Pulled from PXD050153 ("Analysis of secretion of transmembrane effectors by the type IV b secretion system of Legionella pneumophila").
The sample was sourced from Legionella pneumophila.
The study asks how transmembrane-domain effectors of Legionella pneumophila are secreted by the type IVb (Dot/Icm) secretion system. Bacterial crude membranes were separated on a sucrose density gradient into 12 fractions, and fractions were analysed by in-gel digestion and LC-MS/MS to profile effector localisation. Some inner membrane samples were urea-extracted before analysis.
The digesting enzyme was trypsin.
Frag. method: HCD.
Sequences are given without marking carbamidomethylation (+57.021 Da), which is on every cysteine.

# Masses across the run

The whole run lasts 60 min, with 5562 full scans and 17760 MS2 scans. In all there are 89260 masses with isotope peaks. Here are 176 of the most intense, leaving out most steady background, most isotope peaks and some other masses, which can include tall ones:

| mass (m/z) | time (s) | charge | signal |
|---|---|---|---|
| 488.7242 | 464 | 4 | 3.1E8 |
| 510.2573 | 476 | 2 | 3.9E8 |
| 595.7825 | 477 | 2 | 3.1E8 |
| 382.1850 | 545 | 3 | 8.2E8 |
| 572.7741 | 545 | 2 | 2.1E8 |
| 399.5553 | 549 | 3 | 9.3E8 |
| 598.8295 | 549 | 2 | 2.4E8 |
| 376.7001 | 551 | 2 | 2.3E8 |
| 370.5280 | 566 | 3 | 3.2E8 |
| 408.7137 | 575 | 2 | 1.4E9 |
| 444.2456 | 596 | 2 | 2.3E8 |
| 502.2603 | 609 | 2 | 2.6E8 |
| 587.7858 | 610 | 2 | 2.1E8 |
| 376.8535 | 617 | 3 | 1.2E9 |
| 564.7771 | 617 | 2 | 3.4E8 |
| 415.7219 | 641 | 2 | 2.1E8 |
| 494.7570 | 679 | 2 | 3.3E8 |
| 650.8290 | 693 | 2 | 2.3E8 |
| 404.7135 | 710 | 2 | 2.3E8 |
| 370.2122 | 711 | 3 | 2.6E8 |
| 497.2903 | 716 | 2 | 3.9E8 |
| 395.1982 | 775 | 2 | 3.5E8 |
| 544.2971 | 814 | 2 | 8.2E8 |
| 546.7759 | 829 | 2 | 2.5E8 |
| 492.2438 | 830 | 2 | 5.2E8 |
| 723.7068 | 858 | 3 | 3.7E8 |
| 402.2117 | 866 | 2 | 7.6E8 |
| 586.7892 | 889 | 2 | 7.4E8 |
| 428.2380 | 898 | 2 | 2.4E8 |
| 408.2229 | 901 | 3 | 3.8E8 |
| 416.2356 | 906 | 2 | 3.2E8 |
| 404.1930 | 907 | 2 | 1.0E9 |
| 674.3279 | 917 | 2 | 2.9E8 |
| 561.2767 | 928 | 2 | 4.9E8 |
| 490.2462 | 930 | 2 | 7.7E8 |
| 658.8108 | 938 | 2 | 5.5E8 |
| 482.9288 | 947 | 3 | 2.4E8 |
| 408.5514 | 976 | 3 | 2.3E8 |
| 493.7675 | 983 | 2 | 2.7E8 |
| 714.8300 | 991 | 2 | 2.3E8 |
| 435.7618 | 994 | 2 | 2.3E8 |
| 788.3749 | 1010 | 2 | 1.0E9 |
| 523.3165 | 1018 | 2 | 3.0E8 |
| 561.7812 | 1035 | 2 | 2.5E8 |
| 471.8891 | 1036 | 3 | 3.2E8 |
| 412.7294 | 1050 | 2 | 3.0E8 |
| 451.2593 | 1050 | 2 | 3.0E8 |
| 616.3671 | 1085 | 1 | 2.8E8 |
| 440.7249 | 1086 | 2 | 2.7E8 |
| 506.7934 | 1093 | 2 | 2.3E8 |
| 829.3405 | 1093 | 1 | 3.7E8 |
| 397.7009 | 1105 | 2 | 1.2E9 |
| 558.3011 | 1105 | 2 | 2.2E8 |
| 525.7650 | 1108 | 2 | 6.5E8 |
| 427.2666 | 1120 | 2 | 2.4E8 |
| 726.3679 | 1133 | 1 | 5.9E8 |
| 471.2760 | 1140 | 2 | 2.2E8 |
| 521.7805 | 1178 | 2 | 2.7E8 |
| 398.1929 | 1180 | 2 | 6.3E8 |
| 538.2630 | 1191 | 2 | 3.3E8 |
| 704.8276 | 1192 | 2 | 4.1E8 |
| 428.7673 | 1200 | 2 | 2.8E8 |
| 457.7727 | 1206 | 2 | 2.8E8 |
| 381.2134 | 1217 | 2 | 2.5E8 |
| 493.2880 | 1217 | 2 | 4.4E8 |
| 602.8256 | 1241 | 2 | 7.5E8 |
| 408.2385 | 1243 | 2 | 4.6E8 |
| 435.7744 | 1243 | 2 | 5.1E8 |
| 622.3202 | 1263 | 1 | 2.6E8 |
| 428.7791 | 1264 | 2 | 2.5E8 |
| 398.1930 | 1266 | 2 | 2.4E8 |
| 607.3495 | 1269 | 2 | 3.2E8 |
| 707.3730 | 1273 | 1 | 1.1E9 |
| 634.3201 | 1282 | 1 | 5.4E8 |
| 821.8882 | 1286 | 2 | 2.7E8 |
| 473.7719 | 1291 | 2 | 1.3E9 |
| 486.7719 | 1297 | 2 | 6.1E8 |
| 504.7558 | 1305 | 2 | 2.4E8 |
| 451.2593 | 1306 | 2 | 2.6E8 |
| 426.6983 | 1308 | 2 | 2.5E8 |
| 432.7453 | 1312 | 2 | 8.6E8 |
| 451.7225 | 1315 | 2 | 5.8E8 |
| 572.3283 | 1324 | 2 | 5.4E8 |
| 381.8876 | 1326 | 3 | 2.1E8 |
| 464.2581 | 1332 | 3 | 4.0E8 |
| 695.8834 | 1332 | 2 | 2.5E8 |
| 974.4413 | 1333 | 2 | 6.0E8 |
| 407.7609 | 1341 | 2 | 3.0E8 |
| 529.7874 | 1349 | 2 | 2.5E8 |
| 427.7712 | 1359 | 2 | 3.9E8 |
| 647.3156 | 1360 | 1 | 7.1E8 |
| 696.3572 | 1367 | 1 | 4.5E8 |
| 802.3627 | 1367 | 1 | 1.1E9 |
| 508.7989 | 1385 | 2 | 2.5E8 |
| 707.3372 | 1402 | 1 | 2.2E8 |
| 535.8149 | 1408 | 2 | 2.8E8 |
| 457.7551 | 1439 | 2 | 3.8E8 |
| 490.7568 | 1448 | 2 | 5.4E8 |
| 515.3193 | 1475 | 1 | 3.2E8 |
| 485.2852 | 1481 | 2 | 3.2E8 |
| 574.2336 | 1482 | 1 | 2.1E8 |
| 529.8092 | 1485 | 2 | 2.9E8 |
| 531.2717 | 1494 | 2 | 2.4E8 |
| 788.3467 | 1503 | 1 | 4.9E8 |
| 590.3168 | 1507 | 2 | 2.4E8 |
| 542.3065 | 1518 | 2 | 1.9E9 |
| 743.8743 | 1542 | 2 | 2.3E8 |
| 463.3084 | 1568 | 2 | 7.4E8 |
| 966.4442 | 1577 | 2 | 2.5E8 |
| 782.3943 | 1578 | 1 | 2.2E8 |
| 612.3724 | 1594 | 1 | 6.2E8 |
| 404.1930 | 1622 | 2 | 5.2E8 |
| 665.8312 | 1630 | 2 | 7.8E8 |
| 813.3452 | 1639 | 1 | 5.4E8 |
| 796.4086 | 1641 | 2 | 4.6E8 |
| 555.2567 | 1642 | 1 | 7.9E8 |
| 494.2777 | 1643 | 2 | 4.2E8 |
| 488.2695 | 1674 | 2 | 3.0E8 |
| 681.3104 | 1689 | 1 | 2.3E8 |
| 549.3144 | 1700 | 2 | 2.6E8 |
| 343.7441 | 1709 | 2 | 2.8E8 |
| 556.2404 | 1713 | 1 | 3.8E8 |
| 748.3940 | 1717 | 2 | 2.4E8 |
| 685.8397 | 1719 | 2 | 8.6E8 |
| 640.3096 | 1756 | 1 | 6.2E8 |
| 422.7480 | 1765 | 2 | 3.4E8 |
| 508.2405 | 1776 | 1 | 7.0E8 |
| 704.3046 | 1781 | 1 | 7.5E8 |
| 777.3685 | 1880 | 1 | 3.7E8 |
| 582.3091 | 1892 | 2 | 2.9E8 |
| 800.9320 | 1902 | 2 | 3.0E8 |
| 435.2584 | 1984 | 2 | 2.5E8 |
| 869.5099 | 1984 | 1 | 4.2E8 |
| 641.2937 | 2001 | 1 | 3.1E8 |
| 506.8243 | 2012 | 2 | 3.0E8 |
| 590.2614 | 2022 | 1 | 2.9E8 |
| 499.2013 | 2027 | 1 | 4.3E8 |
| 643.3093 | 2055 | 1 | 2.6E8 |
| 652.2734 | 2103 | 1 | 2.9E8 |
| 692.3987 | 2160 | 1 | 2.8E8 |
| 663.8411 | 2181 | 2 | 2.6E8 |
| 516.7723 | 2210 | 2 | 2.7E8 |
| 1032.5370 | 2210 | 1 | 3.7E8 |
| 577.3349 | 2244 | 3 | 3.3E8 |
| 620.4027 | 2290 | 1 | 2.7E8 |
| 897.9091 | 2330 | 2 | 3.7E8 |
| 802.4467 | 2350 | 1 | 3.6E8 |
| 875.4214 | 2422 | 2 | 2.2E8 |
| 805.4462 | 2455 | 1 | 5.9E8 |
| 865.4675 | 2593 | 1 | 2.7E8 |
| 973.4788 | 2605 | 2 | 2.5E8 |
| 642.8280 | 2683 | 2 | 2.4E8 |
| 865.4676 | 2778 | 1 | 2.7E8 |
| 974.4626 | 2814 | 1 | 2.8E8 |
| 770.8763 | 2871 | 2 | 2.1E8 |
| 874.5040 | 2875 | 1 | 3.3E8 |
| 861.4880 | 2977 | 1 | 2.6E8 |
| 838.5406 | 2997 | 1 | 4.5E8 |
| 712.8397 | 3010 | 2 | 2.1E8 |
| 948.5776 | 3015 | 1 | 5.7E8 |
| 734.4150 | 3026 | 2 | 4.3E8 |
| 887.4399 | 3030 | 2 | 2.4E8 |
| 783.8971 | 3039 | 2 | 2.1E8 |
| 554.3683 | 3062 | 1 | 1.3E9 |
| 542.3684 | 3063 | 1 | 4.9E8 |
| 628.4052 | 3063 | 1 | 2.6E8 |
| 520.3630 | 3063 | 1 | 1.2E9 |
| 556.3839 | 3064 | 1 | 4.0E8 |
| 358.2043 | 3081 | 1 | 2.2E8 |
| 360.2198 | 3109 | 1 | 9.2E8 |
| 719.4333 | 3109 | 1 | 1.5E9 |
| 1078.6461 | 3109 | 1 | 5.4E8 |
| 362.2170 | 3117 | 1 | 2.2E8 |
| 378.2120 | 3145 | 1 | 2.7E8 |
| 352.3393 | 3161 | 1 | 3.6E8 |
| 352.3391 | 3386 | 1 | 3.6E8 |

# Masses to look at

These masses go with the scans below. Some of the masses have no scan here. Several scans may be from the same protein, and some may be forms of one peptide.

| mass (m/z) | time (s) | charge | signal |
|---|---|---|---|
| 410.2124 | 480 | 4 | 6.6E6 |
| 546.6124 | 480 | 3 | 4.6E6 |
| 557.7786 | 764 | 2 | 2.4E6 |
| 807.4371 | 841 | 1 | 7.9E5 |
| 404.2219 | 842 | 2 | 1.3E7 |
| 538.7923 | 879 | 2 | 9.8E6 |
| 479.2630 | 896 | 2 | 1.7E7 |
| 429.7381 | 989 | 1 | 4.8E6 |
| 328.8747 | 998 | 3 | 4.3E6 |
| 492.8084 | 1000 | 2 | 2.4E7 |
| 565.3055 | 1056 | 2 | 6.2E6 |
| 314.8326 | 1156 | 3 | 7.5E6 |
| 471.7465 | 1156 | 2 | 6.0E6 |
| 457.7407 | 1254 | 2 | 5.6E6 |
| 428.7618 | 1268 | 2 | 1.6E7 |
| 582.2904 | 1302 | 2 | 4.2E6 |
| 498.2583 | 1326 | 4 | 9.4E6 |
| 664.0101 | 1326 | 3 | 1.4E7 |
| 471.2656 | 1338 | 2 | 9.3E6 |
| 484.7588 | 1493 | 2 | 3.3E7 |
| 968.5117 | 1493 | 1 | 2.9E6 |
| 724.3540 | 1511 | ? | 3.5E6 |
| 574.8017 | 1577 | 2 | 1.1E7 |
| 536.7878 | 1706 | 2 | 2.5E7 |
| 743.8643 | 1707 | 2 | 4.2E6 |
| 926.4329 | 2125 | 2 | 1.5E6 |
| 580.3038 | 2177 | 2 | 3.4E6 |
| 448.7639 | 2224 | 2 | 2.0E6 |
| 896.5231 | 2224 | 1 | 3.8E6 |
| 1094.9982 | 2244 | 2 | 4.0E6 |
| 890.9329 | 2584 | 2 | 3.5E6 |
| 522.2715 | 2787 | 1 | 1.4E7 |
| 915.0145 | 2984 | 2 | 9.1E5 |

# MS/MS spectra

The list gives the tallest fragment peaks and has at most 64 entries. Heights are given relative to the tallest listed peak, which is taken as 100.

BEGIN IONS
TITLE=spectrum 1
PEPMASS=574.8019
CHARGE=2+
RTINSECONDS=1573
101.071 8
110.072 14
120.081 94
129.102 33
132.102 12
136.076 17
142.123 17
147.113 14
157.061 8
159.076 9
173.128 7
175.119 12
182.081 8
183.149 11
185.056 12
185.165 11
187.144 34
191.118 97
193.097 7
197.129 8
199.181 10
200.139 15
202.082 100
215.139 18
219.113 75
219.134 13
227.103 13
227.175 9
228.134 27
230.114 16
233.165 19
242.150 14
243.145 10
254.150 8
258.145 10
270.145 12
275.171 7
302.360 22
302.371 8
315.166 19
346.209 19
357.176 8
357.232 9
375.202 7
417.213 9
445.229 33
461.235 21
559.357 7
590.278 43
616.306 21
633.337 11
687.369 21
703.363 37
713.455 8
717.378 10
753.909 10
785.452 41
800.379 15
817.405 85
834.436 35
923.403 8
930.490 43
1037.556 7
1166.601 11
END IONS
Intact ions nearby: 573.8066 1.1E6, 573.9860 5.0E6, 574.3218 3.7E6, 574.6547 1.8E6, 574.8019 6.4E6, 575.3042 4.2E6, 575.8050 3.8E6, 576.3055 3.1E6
Candidate: AFINIEDAQK
Posterior probability: 99%
Could also be: -
Ion assignments:
ion	m/z
Imm-Q	101.071
Imm-F	120.081
y1-H2O	129.102
y1	147.113
a2	191.118
internal IN-CO	200.139
b2	219.113
internal IN	228.134
y2-NH3	258.145
y2	275.171
y3	346.209
internal NIE	357.176
internal FIN	375.202
y4	461.235
y5	590.278
y6	703.363
y7-NH3	800.379
y7	817.405
y8	930.490

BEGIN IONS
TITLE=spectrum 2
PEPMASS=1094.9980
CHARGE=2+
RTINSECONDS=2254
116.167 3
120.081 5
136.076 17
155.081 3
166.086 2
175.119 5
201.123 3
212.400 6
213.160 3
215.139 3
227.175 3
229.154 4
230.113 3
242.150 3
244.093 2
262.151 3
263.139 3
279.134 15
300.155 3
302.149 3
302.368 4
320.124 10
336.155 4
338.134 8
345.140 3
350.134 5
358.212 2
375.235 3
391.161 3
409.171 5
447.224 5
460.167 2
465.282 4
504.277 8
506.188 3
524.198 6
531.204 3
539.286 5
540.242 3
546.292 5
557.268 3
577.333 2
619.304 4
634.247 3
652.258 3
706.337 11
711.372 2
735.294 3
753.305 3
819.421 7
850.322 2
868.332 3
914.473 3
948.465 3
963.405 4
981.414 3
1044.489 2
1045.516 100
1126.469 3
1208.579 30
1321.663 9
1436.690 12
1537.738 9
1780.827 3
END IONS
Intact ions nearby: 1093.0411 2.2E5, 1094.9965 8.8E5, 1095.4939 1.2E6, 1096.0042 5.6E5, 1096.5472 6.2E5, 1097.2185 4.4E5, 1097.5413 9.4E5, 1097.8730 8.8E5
Candidate: SSYADQTDLYPELSDELSR
Posterior probability: 99%
Could also be: -
Ion assignments:
ion	m/z
Imm-Y	136.076
y1	175.119
internal LS	201.123
internal QT	230.113
internal DQ	244.093
y2	262.151
b3-H2O	320.124
b3	338.134
internal DQT	345.140
internal YAD	350.134
y3-NH3	358.212
y3	375.235
b4-H2O	391.161
b4	409.171
internal DQTD	460.167
y4	504.277
b5-H2O	506.188
b5	524.198
y5	619.304
b6-H2O	634.247
b6	652.258
y6	706.337
b7-H2O	735.294
b7	753.305
y7	819.421
b8-H2O	850.322
b8	868.332
y8	948.465
b9-H2O	963.405
b9	981.414
y9	1045.516
b10-H2O	1126.469
y10	1208.579
y11	1321.663
y12	1436.690
y13	1537.738
y15	1780.827

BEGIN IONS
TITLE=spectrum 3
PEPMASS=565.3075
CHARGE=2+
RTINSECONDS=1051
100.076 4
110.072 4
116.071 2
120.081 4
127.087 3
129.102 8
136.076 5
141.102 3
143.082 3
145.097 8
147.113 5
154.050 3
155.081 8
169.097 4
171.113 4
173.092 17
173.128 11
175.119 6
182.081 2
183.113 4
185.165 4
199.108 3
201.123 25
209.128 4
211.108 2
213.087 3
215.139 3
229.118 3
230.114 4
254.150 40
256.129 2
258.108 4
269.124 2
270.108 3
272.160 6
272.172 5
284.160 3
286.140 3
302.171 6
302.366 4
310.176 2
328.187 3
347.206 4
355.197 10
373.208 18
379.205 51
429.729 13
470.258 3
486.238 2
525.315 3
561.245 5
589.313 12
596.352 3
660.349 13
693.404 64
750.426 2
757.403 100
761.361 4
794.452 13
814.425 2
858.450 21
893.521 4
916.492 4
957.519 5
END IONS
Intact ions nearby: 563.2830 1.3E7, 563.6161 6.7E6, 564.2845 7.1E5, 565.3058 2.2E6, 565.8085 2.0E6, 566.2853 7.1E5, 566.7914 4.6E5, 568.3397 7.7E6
Candidate: ATVTPAGM(+15.99)IPR
Posterior probability: 99%
Could also be: -
Ion assignments:
ion	m/z
internal PA-CO	141.102
a2	145.097
b2-H2O	155.081
internal PA	169.097
internal TP-CO	171.113
b2	173.092
internal TV-CO	173.128
y1	175.119
internal TV-H2O	183.113
internal TP	199.108
internal TV	201.123
b3-H2O	254.150
b3	272.160
y2	272.172
internal TVT-H2O	284.160
internal TVT	302.171
y7-CH4SO^2	347.206
b4-H2O	355.197
b4	373.208
y7^2	379.205
y8^2	429.729
b5	470.258
internal PAGM(+15.99)I	486.238
y5-CH4SO	525.315
y5	589.313
y6-CH4SO	596.352
y6	660.349
y7-CH4SO	693.404
y7	757.403
y8-CH4SO	794.452
y9-CH4SO	893.521
y9	957.519

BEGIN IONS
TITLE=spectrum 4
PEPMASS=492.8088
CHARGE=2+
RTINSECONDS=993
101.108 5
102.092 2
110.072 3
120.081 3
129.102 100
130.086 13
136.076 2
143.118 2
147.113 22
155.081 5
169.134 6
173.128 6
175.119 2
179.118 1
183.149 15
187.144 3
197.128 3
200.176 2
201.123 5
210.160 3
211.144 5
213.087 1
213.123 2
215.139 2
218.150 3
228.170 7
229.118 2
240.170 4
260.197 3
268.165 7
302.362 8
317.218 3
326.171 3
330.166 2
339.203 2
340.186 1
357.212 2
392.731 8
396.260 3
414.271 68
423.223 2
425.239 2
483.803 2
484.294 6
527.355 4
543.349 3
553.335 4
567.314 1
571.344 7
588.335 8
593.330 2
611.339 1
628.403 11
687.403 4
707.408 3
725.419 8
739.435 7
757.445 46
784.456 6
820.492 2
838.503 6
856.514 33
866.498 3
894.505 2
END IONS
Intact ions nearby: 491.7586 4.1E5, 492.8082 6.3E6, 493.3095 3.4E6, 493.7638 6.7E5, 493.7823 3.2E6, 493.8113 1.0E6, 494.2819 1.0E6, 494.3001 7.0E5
Candidate: KVETIPGIK
Posterior probability: 99%
Could also be: -
Ion assignments:
ion	m/z
a1	101.108
y1-H2O	129.102
y1-NH3	130.086
y1	147.113
internal PG	155.081
internal TI-CO	187.144
internal TI-H2O	197.128
a2	200.176
internal VE-CO	201.123
b2-H2O	210.160
b2-NH3	211.144
internal TI	215.139
b2	228.170
internal VE	229.118
y2	260.197
internal IPG	268.165
y3	317.218
internal VET	330.166
b3-H2O	339.203
b3-NH3	340.186
b3	357.212
y4-H2O	396.260
y4	414.271
parent-H2O^2	483.803
parent-NH3^2	484.294
y5	527.355
a5	543.349
b5-H2O	553.335
b5	571.344
y6	628.403
b7-H2O	707.408
b7	725.419
y7-H2O	739.435
y7	757.445
b8-H2O	820.492
b8	838.503
y8	856.514

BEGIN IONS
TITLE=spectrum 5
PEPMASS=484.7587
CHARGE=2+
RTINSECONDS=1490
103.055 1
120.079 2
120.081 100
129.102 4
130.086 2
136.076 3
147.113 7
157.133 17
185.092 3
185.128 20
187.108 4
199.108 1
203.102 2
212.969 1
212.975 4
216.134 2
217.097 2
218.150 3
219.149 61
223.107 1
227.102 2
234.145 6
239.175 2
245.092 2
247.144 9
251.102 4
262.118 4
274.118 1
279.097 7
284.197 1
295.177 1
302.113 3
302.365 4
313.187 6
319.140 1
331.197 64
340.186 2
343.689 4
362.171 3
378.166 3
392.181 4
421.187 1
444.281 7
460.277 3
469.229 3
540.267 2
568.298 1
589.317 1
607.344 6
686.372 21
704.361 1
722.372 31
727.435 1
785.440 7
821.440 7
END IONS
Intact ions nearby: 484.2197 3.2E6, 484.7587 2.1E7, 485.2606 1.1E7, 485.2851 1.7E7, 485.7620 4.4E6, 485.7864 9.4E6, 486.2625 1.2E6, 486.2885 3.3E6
Candidate: FVDYLPSK
Posterior probability: 99%
Could also be: -
Ion assignments:
ion	m/z
Imm-F	120.081
y1-H2O	129.102
y1-NH3	130.086
Imm-Y	136.076
y1	147.113
internal PS	185.092
y2-H2O	216.134
a2	219.149
y2	234.145
b2	247.144
internal DY-CO	251.102
internal DY	279.097
y3-H2O	313.187
y3	331.197
b3	362.171
internal VDY	378.166
internal DYL	392.181
y4	444.281
y5	607.344
y6-H2O	704.361
y6	722.372
y7	821.440

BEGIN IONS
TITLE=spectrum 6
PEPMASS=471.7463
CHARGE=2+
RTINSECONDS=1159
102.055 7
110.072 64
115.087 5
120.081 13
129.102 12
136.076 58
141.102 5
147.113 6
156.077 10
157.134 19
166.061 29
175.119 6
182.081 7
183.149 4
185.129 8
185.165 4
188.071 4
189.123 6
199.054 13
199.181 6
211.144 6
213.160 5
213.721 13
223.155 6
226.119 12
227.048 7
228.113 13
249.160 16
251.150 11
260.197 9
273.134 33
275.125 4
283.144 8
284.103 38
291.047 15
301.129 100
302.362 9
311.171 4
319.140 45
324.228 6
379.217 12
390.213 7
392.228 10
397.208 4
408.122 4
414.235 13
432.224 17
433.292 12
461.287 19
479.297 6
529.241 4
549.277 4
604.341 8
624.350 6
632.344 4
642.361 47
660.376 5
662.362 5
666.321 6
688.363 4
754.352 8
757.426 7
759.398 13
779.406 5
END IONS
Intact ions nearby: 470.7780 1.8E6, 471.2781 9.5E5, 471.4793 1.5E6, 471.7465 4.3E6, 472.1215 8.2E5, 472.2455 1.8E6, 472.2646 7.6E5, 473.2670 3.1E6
Candidate: YHPILHY
Posterior probability: 95%
Could also be: -
Ion assignments:
ion	m/z
Imm-H	110.072
Imm-Y	136.076
y1	182.081
internal PI-CO	183.149
internal PI	211.144
internal LH-CO	223.155
internal LH	251.150
a2	273.134
b2	301.129
y2	319.140
internal PIL	324.228
y6^2	390.213
y3	432.224
internal HPIL	461.287
b5	624.350
y5	642.361

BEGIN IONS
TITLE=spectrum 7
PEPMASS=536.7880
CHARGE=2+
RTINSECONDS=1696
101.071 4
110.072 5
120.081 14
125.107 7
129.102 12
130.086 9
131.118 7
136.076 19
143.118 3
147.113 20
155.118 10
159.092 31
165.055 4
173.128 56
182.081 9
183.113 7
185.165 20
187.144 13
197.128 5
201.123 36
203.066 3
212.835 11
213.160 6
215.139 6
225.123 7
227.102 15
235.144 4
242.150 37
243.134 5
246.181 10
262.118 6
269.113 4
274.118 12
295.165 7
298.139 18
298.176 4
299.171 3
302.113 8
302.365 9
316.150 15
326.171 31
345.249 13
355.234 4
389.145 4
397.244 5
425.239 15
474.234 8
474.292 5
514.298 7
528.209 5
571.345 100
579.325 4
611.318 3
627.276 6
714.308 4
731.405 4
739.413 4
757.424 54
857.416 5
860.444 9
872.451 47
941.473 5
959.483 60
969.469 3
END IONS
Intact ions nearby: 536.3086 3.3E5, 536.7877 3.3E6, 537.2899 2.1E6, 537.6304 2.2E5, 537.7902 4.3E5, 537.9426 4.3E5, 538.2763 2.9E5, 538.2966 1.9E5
Candidate: LSDWPEVVK
Posterior probability: 99%
Could also be: -
Ion assignments:
ion	m/z
y1-H2O	129.102
y1-NH3	130.086
y1	147.113
Imm-W	159.092
a2	173.128
b2-H2O	183.113
b2	201.123
internal SD	203.066
internal PE	227.102
y2	246.181
internal DW-CO	274.118
b3-H2O	298.139
internal DW	302.113
b3	316.150
internal PEV	326.171
y3	345.249
internal SDW	389.145
internal PEVV	425.239
y4	474.292
internal DWPE	528.209
y5	571.345
y6-H2O	739.413
y6	757.424
y7	872.451
y8-H2O	941.473
y8	959.483

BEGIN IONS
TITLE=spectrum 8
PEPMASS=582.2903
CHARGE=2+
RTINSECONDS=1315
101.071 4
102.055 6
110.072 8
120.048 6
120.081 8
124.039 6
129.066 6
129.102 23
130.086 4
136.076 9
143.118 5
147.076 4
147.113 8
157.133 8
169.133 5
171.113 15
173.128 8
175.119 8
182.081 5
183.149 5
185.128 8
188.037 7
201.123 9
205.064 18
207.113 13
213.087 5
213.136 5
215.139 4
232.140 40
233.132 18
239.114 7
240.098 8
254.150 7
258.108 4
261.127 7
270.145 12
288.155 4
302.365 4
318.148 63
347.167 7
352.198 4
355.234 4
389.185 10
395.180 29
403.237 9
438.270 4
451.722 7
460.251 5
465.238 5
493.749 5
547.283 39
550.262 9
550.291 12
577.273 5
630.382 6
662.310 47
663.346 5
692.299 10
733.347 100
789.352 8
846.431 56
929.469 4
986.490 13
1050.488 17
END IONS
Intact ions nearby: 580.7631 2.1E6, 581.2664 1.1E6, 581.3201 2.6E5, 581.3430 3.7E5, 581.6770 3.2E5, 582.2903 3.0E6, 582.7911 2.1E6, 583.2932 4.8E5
Candidate: IGM(+15.99)IADSLDGR
Posterior probability: 99%
Could also be: -
Ion assignments:
ion	m/z
a2	143.118
internal IA-CO	157.133
b2	171.113
internal SL-CO	173.128
y1	175.119
internal IA	185.128
internal SL	201.123
internal GM(+15.99)	205.064
y2	232.140
internal M(+15.99)I-CO	233.132
b3-CH4SO	254.150
internal M(+15.99)I	261.127
b3	318.148
y3	347.167
internal GM(+15.99)IA	389.185
b5-CH4SO	438.270
y4	460.251
y5	547.283
parent-CH4SO^2	550.291
y6	662.310
y7	733.347
y8	846.431
y9-CH4SO	929.469
y10-CH4SO	986.490
y10	1050.488

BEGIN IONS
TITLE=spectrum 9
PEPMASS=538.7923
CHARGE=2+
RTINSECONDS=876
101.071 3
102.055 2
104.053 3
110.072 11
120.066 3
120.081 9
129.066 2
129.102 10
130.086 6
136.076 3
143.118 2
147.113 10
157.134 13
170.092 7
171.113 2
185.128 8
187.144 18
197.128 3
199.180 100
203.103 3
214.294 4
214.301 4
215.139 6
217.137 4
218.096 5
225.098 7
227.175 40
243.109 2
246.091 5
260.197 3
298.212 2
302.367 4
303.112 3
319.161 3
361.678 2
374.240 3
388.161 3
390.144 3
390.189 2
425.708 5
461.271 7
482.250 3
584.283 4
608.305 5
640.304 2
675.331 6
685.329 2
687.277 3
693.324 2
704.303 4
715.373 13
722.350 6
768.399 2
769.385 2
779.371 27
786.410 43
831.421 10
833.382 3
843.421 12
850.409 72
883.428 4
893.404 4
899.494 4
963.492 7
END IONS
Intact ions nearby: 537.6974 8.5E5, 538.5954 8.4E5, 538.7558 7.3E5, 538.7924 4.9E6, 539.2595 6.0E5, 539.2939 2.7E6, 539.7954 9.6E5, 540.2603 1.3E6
Candidate: LLAGNM(+15.99)SNLK
Posterior probability: 99%
Could also be: -
Ion assignments:
ion	m/z
internal AG-CO	101.071
Imm-M	104.053
internal AG	129.066
y1-H2O	129.102
y1-NH3	130.086
y1	147.113
internal LA-CO	157.134
internal LA	185.128
a2	199.180
b2	227.175
internal AGN	243.109
y2	260.197
b3	298.212
y6^2	361.678
y3	374.240
internal AGNM(+15.99)	390.144
y7^2	390.189
y8^2	425.708
y4	461.271
y9^2	482.250
y5	608.305
b7-H2O	685.329
y7-CH4SO	715.373
y6	722.350
y7	779.371
y8-CH4SO	786.410
y8-NH3	833.382
y8	850.409
y9-CH4SO	899.494
y9	963.492

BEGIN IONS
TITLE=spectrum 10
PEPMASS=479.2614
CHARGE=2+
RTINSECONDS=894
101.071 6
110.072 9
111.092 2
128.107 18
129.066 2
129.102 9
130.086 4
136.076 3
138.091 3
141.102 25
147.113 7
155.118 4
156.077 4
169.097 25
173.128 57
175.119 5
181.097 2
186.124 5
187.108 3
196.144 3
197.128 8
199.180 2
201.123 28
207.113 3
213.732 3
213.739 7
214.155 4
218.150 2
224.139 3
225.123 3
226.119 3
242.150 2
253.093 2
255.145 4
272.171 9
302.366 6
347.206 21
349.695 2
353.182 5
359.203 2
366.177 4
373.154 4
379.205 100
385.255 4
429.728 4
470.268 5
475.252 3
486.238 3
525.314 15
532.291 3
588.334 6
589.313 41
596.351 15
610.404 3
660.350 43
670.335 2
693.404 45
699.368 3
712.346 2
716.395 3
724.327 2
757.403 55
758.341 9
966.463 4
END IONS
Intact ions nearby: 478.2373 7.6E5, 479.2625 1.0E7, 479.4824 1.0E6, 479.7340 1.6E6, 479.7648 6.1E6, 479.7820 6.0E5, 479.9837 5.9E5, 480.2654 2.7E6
Relative to scan 3, this peptide measures about 172.09 Da lighter. The peaks in common include scan 3's y1, y2, y5, y6, y7, y7^2 and y8^2.
Candidate: VTPAGM(+15.99)IPR
Posterior probability: 99%
Could also be: -
Ion assignments:
ion	m/z
internal AG-CO	101.071
internal AG	129.066
internal PA-CO	141.102
internal PA	169.097
a2	173.128
y1	175.119
b2	201.123
internal PAG	226.119
y2-NH3	255.145
y2	272.171
y7-CH4SO^2	347.206
internal PAGM(+15.99)	373.154
y7^2	379.205
y3	385.255
y8^2	429.728
internal PAGM(+15.99)I	486.238
y5-CH4SO	525.314
y4	532.291
y5	589.313
y6-CH4SO	596.351
y6	660.350
y7-CH4SO	693.404
y7	757.403

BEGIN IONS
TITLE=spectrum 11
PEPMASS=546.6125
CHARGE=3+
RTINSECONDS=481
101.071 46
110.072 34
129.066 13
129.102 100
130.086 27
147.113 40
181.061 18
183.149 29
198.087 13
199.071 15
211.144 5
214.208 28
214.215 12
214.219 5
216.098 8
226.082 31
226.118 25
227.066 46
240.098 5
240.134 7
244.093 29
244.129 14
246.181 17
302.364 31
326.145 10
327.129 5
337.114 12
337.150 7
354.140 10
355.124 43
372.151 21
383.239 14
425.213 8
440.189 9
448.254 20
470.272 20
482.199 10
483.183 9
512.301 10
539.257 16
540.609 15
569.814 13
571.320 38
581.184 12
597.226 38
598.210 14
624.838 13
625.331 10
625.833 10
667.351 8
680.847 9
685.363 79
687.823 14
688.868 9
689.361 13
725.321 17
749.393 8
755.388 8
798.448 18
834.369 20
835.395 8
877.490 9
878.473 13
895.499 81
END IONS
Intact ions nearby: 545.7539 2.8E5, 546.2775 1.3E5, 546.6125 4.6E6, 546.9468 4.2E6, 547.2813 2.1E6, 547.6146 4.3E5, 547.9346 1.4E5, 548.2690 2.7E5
Candidate: QDQQDKPINTSHVK
Posterior probability: 99%
Could also be: -
Ion assignments:
ion	m/z
a1	101.071
Imm-H	110.072
y1-H2O	129.102
y1-NH3	130.086
y1	147.113
internal PI-CO	183.149
internal PI	211.144
a2	216.098
b2-H2O	226.082
b2-NH3	227.066
b2	244.093
internal DK	244.129
y2	246.181
internal TSH	326.145
b3-H2O	354.140
b3-NH3	355.124
b3	372.151
y3	383.239
internal TSHV	425.213
internal NTSH	440.189
y8^2	448.254
y4	470.272
b4-H2O	482.199
b4-NH3	483.183
y9^2	512.301
parent-H2O^3	540.609
y10^2	569.814
y5	571.320
b5-H2O	597.226
b5-NH3	598.210
y11-H2O^2	624.838
y11-NH3^2	625.331
y11-NH3^2 13C	625.833
y6-H2O	667.351
y6	685.363
b12-H2O^2	687.823
y12-H2O^2	688.868
y12-NH3^2	689.361
b6-H2O	725.321
y13^2	755.388
y7	798.448
y8-H2O	877.490
y8-NH3	878.473
y8	895.499

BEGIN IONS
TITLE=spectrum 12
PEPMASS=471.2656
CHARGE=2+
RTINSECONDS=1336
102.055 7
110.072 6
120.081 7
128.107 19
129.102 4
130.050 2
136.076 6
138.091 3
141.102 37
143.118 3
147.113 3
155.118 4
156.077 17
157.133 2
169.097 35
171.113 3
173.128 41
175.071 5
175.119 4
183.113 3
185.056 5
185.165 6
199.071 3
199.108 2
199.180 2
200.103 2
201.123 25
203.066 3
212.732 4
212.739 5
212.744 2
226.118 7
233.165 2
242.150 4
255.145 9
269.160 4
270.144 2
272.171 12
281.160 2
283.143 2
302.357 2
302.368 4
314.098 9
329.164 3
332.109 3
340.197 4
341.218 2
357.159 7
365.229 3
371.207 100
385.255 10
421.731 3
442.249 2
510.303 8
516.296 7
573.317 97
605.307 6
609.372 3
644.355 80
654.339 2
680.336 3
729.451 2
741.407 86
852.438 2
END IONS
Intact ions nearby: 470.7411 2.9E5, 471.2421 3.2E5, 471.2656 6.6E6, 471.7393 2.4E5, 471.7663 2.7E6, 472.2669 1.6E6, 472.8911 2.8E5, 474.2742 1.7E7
Against scan 10, this peptide measures about 15.99 Da lighter. The peaks in common include that scan's b2, y1, y2 and y3. Shifted by that mass, divided by the ion's charge: scan 10's y4 to 516.296, y5 to 573.317, y6 to 644.355, y7 to 741.407, y7^2 to 371.207.
Candidate: VTPAGMIPR
Posterior probability: 99%
Could also be: -
Ion assignments:
ion	m/z
internal PA-CO	141.102
internal PA	169.097
internal TP-CO	171.113
a2	173.128
y1	175.119
b2-H2O	183.113
internal TP	199.108
b2	201.123
internal PAG	226.118
y2-NH3	255.145
internal TPA	270.144
y2	272.171
internal PAGM	357.159
y7^2	371.207
y3	385.255
y8^2	421.731
y4	516.296
y5	573.317
y6	644.355
y7	741.407

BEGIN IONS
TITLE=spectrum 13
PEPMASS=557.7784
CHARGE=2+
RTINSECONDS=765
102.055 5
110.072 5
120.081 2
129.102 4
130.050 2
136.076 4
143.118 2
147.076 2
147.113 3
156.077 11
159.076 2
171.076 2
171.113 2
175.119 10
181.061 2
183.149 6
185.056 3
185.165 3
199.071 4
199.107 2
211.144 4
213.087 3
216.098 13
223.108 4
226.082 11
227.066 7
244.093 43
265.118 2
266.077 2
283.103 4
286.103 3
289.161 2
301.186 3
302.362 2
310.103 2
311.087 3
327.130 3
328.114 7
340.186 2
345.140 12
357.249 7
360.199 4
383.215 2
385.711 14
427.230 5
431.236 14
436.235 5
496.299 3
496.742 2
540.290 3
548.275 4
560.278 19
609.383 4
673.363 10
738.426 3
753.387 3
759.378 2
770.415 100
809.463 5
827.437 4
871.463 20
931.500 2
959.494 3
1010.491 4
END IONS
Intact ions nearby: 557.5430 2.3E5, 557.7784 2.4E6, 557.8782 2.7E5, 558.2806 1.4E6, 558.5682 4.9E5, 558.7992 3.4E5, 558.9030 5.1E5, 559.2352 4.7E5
Candidate: NETPIEAANR
Posterior probability: 99%
Could also be: -
Ion assignments:
ion	m/z
Imm-E	102.055
internal TP-CO	171.113
y1	175.119
internal PI-CO	183.149
internal TP	199.107
internal PI	211.144
a2	216.098
b2-H2O	226.082
b2-NH3	227.066
b2	244.093
y2	289.161
b3-H2O	327.130
b3-NH3	328.114
internal PIE	340.186
b3	345.140
y3	360.199
y7^2	385.711
y8-H2O^2	427.230
y4	431.236
y8^2	436.235
y5	560.278
y6	673.363
y7-NH3	753.387
y7	770.415
y8	871.463

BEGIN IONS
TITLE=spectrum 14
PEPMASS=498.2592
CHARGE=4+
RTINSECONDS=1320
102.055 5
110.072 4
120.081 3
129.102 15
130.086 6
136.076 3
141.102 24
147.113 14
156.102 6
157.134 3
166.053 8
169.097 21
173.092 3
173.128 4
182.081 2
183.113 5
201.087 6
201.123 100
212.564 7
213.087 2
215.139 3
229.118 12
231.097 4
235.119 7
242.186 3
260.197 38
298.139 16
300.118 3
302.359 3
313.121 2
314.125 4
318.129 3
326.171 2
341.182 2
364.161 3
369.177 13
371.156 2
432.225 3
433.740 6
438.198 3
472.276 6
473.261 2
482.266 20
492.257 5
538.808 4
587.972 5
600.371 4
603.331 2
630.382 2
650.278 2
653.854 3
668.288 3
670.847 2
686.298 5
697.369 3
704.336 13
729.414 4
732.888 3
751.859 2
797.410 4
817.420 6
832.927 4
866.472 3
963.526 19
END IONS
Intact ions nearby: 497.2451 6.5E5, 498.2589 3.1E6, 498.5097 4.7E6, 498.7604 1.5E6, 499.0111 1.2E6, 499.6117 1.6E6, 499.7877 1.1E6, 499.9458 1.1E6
Candidate: DIPAEASTEIPHEKPDIK
Posterior probability: 99%
Could also be: -
Ion assignments:
ion	m/z
Imm-E	102.055
Imm-H	110.072
y1-H2O	129.102
y1-NH3	130.086
internal PA-CO	141.102
y1	147.113
internal PA	169.097
internal AE-CO	173.092
internal AE	201.087
a2	201.123
internal PD	213.087
b2	229.118
internal TE	231.097
internal PH	235.119
y2-H2O	242.186
y2	260.197
internal PAE	298.139
internal STE-H2O	300.118
internal STE	318.129
b3	326.171
internal KPD	341.182
internal PHE	364.161
internal PAEA	369.177
y7^2	433.740
y4	472.276
y8-H2O^2	473.261
y8^2	482.266
internal PHEK	492.257
y9^2	538.808
y16^3	587.972
y5	600.371
y10^2	603.331
y11^2	653.854
y12^2	697.369
internal PHEKPD	704.336
y6	729.414
y13^2	732.888
y14^2	797.410
y15^2	832.927
y7	866.472
y8	963.526

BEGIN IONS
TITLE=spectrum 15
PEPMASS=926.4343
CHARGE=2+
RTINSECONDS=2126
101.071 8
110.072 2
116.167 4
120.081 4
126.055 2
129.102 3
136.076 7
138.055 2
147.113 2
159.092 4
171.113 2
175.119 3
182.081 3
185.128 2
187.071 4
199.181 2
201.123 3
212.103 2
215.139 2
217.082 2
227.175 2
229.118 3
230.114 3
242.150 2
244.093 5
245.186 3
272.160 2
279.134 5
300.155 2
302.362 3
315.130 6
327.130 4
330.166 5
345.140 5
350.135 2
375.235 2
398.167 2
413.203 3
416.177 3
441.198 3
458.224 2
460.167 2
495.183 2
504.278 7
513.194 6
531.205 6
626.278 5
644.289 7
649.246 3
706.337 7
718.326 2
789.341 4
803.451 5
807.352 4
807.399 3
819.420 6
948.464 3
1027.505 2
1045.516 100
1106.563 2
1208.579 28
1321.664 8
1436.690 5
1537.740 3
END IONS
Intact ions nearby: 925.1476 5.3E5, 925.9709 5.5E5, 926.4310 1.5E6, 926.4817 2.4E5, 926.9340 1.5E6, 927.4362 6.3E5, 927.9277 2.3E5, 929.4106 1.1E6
Compared with scan 2, this peptide measures about 337.13 Da lighter. Shared peaks include that scan's y6, y7, y8, y9, y10, y11, y12 and y13. Shifted by that mass: that scan's b5 to 187.071 (b2 here), b6 to 315.130 (b3 here), b7 to 416.177 (b4 here), b8 to 531.205 (b5 here), b9 to 644.289 (b6 here).
Candidate: ADQTDLYPELSDELSR
Posterior probability: 99%
Could also be: -
Ion assignments:
ion	m/z
Imm-Q	101.071
Imm-Y	136.076
y1	175.119
b2	187.071
internal LS	201.123
internal QT-H2O	212.103
internal TD	217.082
internal DL	229.118
internal QT	230.114
internal DQ	244.093
b3	315.130
internal DQT-H2O	327.130
internal TDL	330.166
internal DQT	345.140
y3	375.235
b4-H2O	398.167
b4	416.177
internal QTDL	458.224
internal DQTD	460.167
y4	504.278
b5-H2O	513.194
b5	531.205
b6-H2O	626.278
b6	644.289
y6	706.337
b7-H2O	789.341
b7	807.352
y7	819.420
y8	948.464
y9-H2O	1027.505
y9	1045.516
y10	1208.579
y11	1321.664
y12	1436.690
y13	1537.740

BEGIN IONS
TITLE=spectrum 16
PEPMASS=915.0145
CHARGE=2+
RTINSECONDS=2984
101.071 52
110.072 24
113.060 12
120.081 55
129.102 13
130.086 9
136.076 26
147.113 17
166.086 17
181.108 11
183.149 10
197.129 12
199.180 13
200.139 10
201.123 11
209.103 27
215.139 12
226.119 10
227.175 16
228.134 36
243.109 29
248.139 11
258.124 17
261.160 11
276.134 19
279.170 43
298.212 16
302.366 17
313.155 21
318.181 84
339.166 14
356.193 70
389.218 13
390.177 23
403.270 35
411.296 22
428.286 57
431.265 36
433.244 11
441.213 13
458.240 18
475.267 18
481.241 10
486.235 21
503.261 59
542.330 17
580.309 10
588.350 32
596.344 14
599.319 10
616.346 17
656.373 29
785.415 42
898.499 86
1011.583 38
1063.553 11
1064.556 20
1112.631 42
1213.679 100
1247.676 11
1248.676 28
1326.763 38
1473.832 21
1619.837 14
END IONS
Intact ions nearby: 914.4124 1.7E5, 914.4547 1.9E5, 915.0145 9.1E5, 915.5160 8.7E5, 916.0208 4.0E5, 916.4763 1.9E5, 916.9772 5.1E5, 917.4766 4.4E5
Candidate: LNQFITTILENNPAIK
Posterior probability: 99%
Could also be: -
Ion assignments:
ion	m/z
Imm-Q	101.071
Imm-F	120.081
y1-H2O	129.102
y1-NH3	130.086
y1	147.113
internal IT-H2O	197.129
internal IL-CO	199.180
a2	200.139
internal IT	215.139
internal IL	227.175
b2	228.134
internal NQ	243.109
internal QF-CO	248.139
internal FI	261.160
internal QF	276.134
b3-NH3	339.166
b3	356.193
internal QFI	389.218
internal NQF	390.177
y4	428.286
a4	475.267
b4-NH3	486.235
b4	503.261
y5	542.330
a5	588.350
b5-NH3	599.319
b5	616.346
y6	656.373
y7	785.415
y8	898.499
y9	1011.583
y10	1112.631
y11	1213.679
y12	1326.763
y13	1473.832

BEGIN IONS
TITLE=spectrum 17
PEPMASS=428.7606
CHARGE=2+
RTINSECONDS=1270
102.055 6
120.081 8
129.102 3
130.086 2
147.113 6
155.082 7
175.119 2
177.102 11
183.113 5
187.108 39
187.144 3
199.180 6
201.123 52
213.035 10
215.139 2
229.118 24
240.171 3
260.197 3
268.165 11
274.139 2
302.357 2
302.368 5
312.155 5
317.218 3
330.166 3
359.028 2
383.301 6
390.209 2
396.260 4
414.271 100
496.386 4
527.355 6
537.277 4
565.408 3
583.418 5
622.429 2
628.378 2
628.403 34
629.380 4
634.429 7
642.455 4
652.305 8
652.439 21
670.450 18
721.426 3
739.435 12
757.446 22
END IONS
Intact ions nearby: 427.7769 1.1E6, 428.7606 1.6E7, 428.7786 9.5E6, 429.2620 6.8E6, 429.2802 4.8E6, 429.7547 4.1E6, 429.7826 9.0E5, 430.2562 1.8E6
Against scan 4, the neutral mass is about 128.10 Da lighter. The peaks in common include that scan's y1, y2, y3, y4, y5, y6 and y7. Moved by the same mass: that scan's b3 to 229.118 (b2 here).
Candidate: VETIPGIK
Posterior probability: 99%
Could also be: -
Ion assignments:
ion	m/z
Imm-E	102.055
y1-H2O	129.102
y1-NH3	130.086
y1	147.113
internal PG	155.082
internal TI-CO	187.144
a2	201.123
internal TI	215.139
b2	229.118
y2	260.197
internal IPG	268.165
b3-H2O	312.155
y3	317.218
b3	330.166
y4-H2O	396.260
y4	414.271
y5	527.355
y6	628.403
y7-H2O	739.435
y7	757.446

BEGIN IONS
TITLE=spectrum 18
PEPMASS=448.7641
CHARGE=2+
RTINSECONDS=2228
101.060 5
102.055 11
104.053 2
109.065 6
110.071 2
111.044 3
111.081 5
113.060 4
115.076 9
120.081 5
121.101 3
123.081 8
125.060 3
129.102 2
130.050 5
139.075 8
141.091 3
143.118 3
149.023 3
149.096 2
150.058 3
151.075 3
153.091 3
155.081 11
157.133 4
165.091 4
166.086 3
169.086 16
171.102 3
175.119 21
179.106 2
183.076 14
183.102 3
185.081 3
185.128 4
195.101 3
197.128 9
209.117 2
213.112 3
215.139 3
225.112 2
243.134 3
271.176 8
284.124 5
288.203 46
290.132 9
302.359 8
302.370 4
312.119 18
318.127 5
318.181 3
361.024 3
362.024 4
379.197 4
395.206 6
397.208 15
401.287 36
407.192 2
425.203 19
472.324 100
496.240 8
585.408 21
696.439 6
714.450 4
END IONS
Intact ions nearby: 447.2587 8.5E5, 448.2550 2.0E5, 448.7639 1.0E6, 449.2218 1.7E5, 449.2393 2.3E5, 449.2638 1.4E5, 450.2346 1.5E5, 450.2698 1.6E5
Candidate: (-17.03)-QAEIAILR
Posterior probability: 99%
Could also be: -
Ion assignments:
ion	m/z
Imm-E	102.055
a2	155.081
internal IA-CO	157.133
y1	175.119
b2	183.076
internal IA	185.128
internal EI-CO	215.139
internal EI	243.134
y2-NH3	271.176
a3	284.124
y2	288.203
b3	312.119
a4	397.208
y3	401.287
b4-H2O	407.192
b4	425.203
y4	472.324
b5	496.240
y5	585.408
y6-H2O	696.439
y6	714.450

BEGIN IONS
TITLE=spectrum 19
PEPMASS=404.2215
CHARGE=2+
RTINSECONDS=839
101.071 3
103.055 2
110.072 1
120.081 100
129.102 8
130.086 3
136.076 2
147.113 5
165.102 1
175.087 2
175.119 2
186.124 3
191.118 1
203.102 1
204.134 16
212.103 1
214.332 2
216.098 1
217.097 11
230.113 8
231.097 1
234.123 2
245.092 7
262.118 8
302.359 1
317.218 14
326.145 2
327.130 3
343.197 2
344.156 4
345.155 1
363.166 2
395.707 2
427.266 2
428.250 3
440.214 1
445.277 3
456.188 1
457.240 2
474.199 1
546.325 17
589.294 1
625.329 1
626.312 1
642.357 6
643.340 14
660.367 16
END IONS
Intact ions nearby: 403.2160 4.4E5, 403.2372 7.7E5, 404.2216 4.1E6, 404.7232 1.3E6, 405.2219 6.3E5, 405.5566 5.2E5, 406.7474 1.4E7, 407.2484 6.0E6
Candidate: FNTQIGK
Posterior probability: 99%
Could also be: -
Ion assignments:
ion	m/z
Imm-Q	101.071
Imm-F	120.081
y1-H2O	129.102
y1-NH3	130.086
y1	147.113
y2-H2O	186.124
y2	204.134
internal TQ-H2O	212.103
internal NT	216.098
internal TQ	230.113
a2	234.123
b2-NH3	245.092
b2	262.118
y3	317.218
internal NTQ-H2O	326.145
internal TQI	343.197
internal NTQ	344.156
b3-H2O	345.155
b3	363.166
parent-NH3^2	395.707
y4-H2O	427.266
y4-NH3	428.250
y4	445.277
internal NTQI	457.240
b4-NH3	474.199
y5	546.325
y6-H2O	642.357
y6-NH3	643.340
y6	660.367

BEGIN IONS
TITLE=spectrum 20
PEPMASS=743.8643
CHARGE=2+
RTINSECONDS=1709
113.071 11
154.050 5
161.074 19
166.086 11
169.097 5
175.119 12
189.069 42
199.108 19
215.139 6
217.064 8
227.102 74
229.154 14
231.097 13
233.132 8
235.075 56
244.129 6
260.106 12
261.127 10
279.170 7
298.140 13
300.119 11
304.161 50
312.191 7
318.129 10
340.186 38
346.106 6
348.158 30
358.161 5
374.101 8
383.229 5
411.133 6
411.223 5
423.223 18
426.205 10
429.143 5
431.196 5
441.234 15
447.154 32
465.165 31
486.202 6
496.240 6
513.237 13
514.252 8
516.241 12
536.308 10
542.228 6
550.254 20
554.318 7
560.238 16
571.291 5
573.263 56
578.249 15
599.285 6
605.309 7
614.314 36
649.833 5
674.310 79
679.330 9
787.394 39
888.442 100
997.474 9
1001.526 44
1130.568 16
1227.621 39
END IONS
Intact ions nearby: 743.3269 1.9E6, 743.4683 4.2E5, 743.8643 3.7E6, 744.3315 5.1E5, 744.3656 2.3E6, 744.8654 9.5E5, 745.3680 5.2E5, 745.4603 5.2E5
Candidate: GMAPEITITGPDER
Posterior probability: 99%
Could also be: -
Ion assignments:
ion	m/z
a2	161.074
internal AP	169.097
y1	175.119
b2	189.069
internal PE-CO	199.108
internal IT	215.139
internal PE	227.102
b3	260.106
internal APE	298.140
y2	304.161
internal PEI	340.186
internal APEI	411.223
internal PEIT	441.234
b5	486.202
y4	516.241
internal PEITI	554.318
a6	571.291
y5	573.263
b6	599.285
y11-H2O^2	605.309
y11^2	614.314
y12^2	649.833
y6	674.310
y7	787.394
y8	888.442
y9	1001.526
y10	1130.568
y11	1227.621

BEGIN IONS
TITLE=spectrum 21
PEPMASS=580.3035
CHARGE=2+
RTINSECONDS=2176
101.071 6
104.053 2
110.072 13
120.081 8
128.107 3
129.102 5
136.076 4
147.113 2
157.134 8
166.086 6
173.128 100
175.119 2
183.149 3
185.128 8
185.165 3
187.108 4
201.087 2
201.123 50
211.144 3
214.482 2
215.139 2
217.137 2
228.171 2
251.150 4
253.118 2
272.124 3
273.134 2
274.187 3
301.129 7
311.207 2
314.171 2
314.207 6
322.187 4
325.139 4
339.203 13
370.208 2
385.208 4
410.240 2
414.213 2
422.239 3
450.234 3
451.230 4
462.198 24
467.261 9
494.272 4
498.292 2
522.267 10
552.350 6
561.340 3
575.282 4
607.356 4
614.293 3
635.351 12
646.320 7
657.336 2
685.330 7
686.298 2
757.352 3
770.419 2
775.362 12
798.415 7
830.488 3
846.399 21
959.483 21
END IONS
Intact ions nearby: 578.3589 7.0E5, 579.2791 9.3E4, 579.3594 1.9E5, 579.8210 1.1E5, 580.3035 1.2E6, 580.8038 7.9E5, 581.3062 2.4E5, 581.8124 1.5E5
Candidate: TVIAEALHYE(+14.02)
Posterior probability: 90%
Could also be: -
Ion assignments:
ion	m/z
Imm-H	110.072
Imm-Y	136.076
internal IA-CO	157.134
a2	173.128
internal IA	185.128
internal AE	201.087
b2	201.123
internal LH	251.150
internal AEA	272.124
internal HY-CO	273.134
internal HY	301.129
internal IAE	314.171
b3	314.207
internal ALH	322.187
y2	325.139
internal IAEA	385.208
internal LHY	414.213
internal EALH	451.230
y3	462.198
y4	575.282
y5	646.320
y6-H2O	757.352
y6	775.362
y7	846.399
y8	959.483

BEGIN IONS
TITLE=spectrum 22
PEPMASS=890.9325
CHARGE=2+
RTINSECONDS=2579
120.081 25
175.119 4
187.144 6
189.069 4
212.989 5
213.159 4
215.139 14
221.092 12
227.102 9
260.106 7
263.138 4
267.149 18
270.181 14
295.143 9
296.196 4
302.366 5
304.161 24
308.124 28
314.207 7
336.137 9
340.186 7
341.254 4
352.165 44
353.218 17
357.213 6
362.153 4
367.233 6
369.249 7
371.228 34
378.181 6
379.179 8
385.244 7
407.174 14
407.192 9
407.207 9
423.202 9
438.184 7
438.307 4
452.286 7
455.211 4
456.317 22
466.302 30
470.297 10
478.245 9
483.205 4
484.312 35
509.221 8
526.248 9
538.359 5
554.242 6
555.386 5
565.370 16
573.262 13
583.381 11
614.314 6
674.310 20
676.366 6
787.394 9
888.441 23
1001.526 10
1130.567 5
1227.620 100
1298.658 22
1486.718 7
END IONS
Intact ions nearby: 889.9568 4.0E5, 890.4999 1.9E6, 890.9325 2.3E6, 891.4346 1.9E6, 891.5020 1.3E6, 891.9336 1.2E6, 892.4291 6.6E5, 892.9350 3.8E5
Compared with scan 20, the neutral mass is about 294.14 Da heavier. The peaks in common include that scan's y5, y6, y7, y8, y9, y10, y11 and y11^2. Moved by the same mass: scan 20's b2 to 483.205 (b4 here), b3 to 554.242 (b5 here).
Candidate: FFGMAPEITITGPDER
Posterior probability: 99%
Could also be: -
Ion assignments:
ion	m/z
Imm-F	120.081
y1	175.119
internal IT-CO	187.144
internal GM	189.069
internal IT	215.139
internal PE	227.102
internal GMA	260.106
a2	267.149
b2	295.143
y2	304.161
internal FGM	336.137
internal PEI	340.186
b3	352.165
internal FGMA	407.174
a4	455.211
b4	483.205
a5	526.248
b5	554.242
y5	573.262
y11^2	614.314
y6	674.310
y7	787.394
y8	888.441
y9	1001.526
y10	1130.567
y11	1227.620
y12	1298.658
y14	1486.718

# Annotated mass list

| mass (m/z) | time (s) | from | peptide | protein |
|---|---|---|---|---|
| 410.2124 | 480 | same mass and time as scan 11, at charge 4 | QDQQDKPINTSHVK | Peptidase, M23/M37 family (A0A378K3E8) |
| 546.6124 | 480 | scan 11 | QDQQDKPINTSHVK | Peptidase, M23/M37 family (A0A378K3E8) |
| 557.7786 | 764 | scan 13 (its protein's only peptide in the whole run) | NETPIEAANR | nudE (rests on one peptide) |
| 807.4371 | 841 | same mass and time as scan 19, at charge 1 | FNTQIGK | pssA |
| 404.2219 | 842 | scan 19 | FNTQIGK | pssA |
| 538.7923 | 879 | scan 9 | LLAGNM(+15.99)SNLK | Lipoprotein-releasing ABC transporter permease subunit (A0AAN5PLY4) |
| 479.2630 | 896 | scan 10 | VTPAGM(+15.99)IPR | Lipoprotein-releasing ABC transporter permease subunit (A0AAN5PLY4) |
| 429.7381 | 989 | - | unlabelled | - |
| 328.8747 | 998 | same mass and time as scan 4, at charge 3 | KVETIPGIK | Lipoprotein-releasing ABC transporter permease subunit (A0AAN5PLY4) |
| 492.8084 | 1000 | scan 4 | KVETIPGIK | Lipoprotein-releasing ABC transporter permease subunit (A0AAN5PLY4) |
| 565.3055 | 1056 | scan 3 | ATVTPAGM(+15.99)IPR | Lipoprotein-releasing ABC transporter permease subunit (A0AAN5PLY4) |
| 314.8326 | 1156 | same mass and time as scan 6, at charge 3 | YHPILHY | Peptidase, M23/M37 family (A0A378K3E8) |
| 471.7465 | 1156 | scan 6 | YHPILHY | Peptidase, M23/M37 family (A0A378K3E8) |
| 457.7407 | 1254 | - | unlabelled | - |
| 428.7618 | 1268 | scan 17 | VETIPGIK | Lipoprotein-releasing ABC transporter permease subunit (A0AAN5PLY4) |
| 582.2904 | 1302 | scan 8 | IGM(+15.99)IADSLDGR | pssA |
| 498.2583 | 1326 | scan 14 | DIPAEASTEIPHEKPDIK | Peptidase, M23/M37 family (A0A378K3E8) |
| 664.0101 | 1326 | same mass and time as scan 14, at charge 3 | DIPAEASTEIPHEKPDIK | Peptidase, M23/M37 family (A0A378K3E8) |
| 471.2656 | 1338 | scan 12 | VTPAGMIPR | Lipoprotein-releasing ABC transporter permease subunit (A0AAN5PLY4) |
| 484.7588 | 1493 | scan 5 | FVDYLPSK | Lipoprotein-releasing ABC transporter permease subunit (A0AAN5PLY4) |
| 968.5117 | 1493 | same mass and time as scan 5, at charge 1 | FVDYLPSK | Lipoprotein-releasing ABC transporter permease subunit (A0AAN5PLY4) |
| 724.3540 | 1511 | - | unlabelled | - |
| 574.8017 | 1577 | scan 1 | AFINIEDAQK | Lipoprotein-releasing ABC transporter permease subunit (A0AAN5PLY4) |
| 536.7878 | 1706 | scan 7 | LSDWPEVVK | Lipoprotein-releasing ABC transporter permease subunit (A0AAN5PLY4) |
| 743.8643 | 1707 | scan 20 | GMAPEITITGPDER | Lipoprotein-releasing ABC transporter permease subunit (A0AAN5PLY4) |
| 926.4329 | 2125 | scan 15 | ADQTDLYPELSDELSR | Peptidase, M23/M37 family (A0A378K3E8) |
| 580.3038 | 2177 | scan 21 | TVIAEALHYE(+14.02) | Lipoprotein-releasing ABC transporter permease subunit (A0AAN5PLY4) |
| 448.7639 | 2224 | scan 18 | (-17.03)-QAEIAILR | Lipoprotein-releasing ABC transporter permease subunit (A0AAN5PLY4) |
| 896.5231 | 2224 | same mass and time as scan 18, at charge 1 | (-17.03)-QAEIAILR | Lipoprotein-releasing ABC transporter permease subunit (A0AAN5PLY4) |
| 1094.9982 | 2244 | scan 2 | SSYADQTDLYPELSDELSR | Peptidase, M23/M37 family (A0A378K3E8) |
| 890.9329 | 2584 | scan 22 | FFGMAPEITITGPDER | Lipoprotein-releasing ABC transporter permease subunit (A0AAN5PLY4) |
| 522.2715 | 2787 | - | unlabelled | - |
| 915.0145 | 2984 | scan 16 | LNQFITTILENNPAIK | Alpha/beta hydrolase (A0AAN5PJF8) |

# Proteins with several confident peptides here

- Scans 1, 3, 4, 5, 7, 9, 10, 12, 17, 18, 20, 21 and 22: 12 peptides of Lipoprotein-releasing ABC transporter permease subunit (JBJ86_15185, A0AAN5PLY4). These scans cover residues 95-128, 169-178, 207-217, 240-249, 336-343, 404-411 and 442-451 of its 451 residues.
- Scans 2, 6, 11, 14 and 15: 5 peptides of Peptidase, M23/M37 family (NCTC12000_00705, A0A378K3E8). These scans cover residues 44-80, 90-103 and 323-329 of its 477 residues.
- Scans 8 and 19: 2 peptides of CDP-diacylglycerol--serine O-phosphatidyltransferase (pssA, A0A2S6F5Z3). These scans cover residues 47-57 and 119-125 of its 247 residues.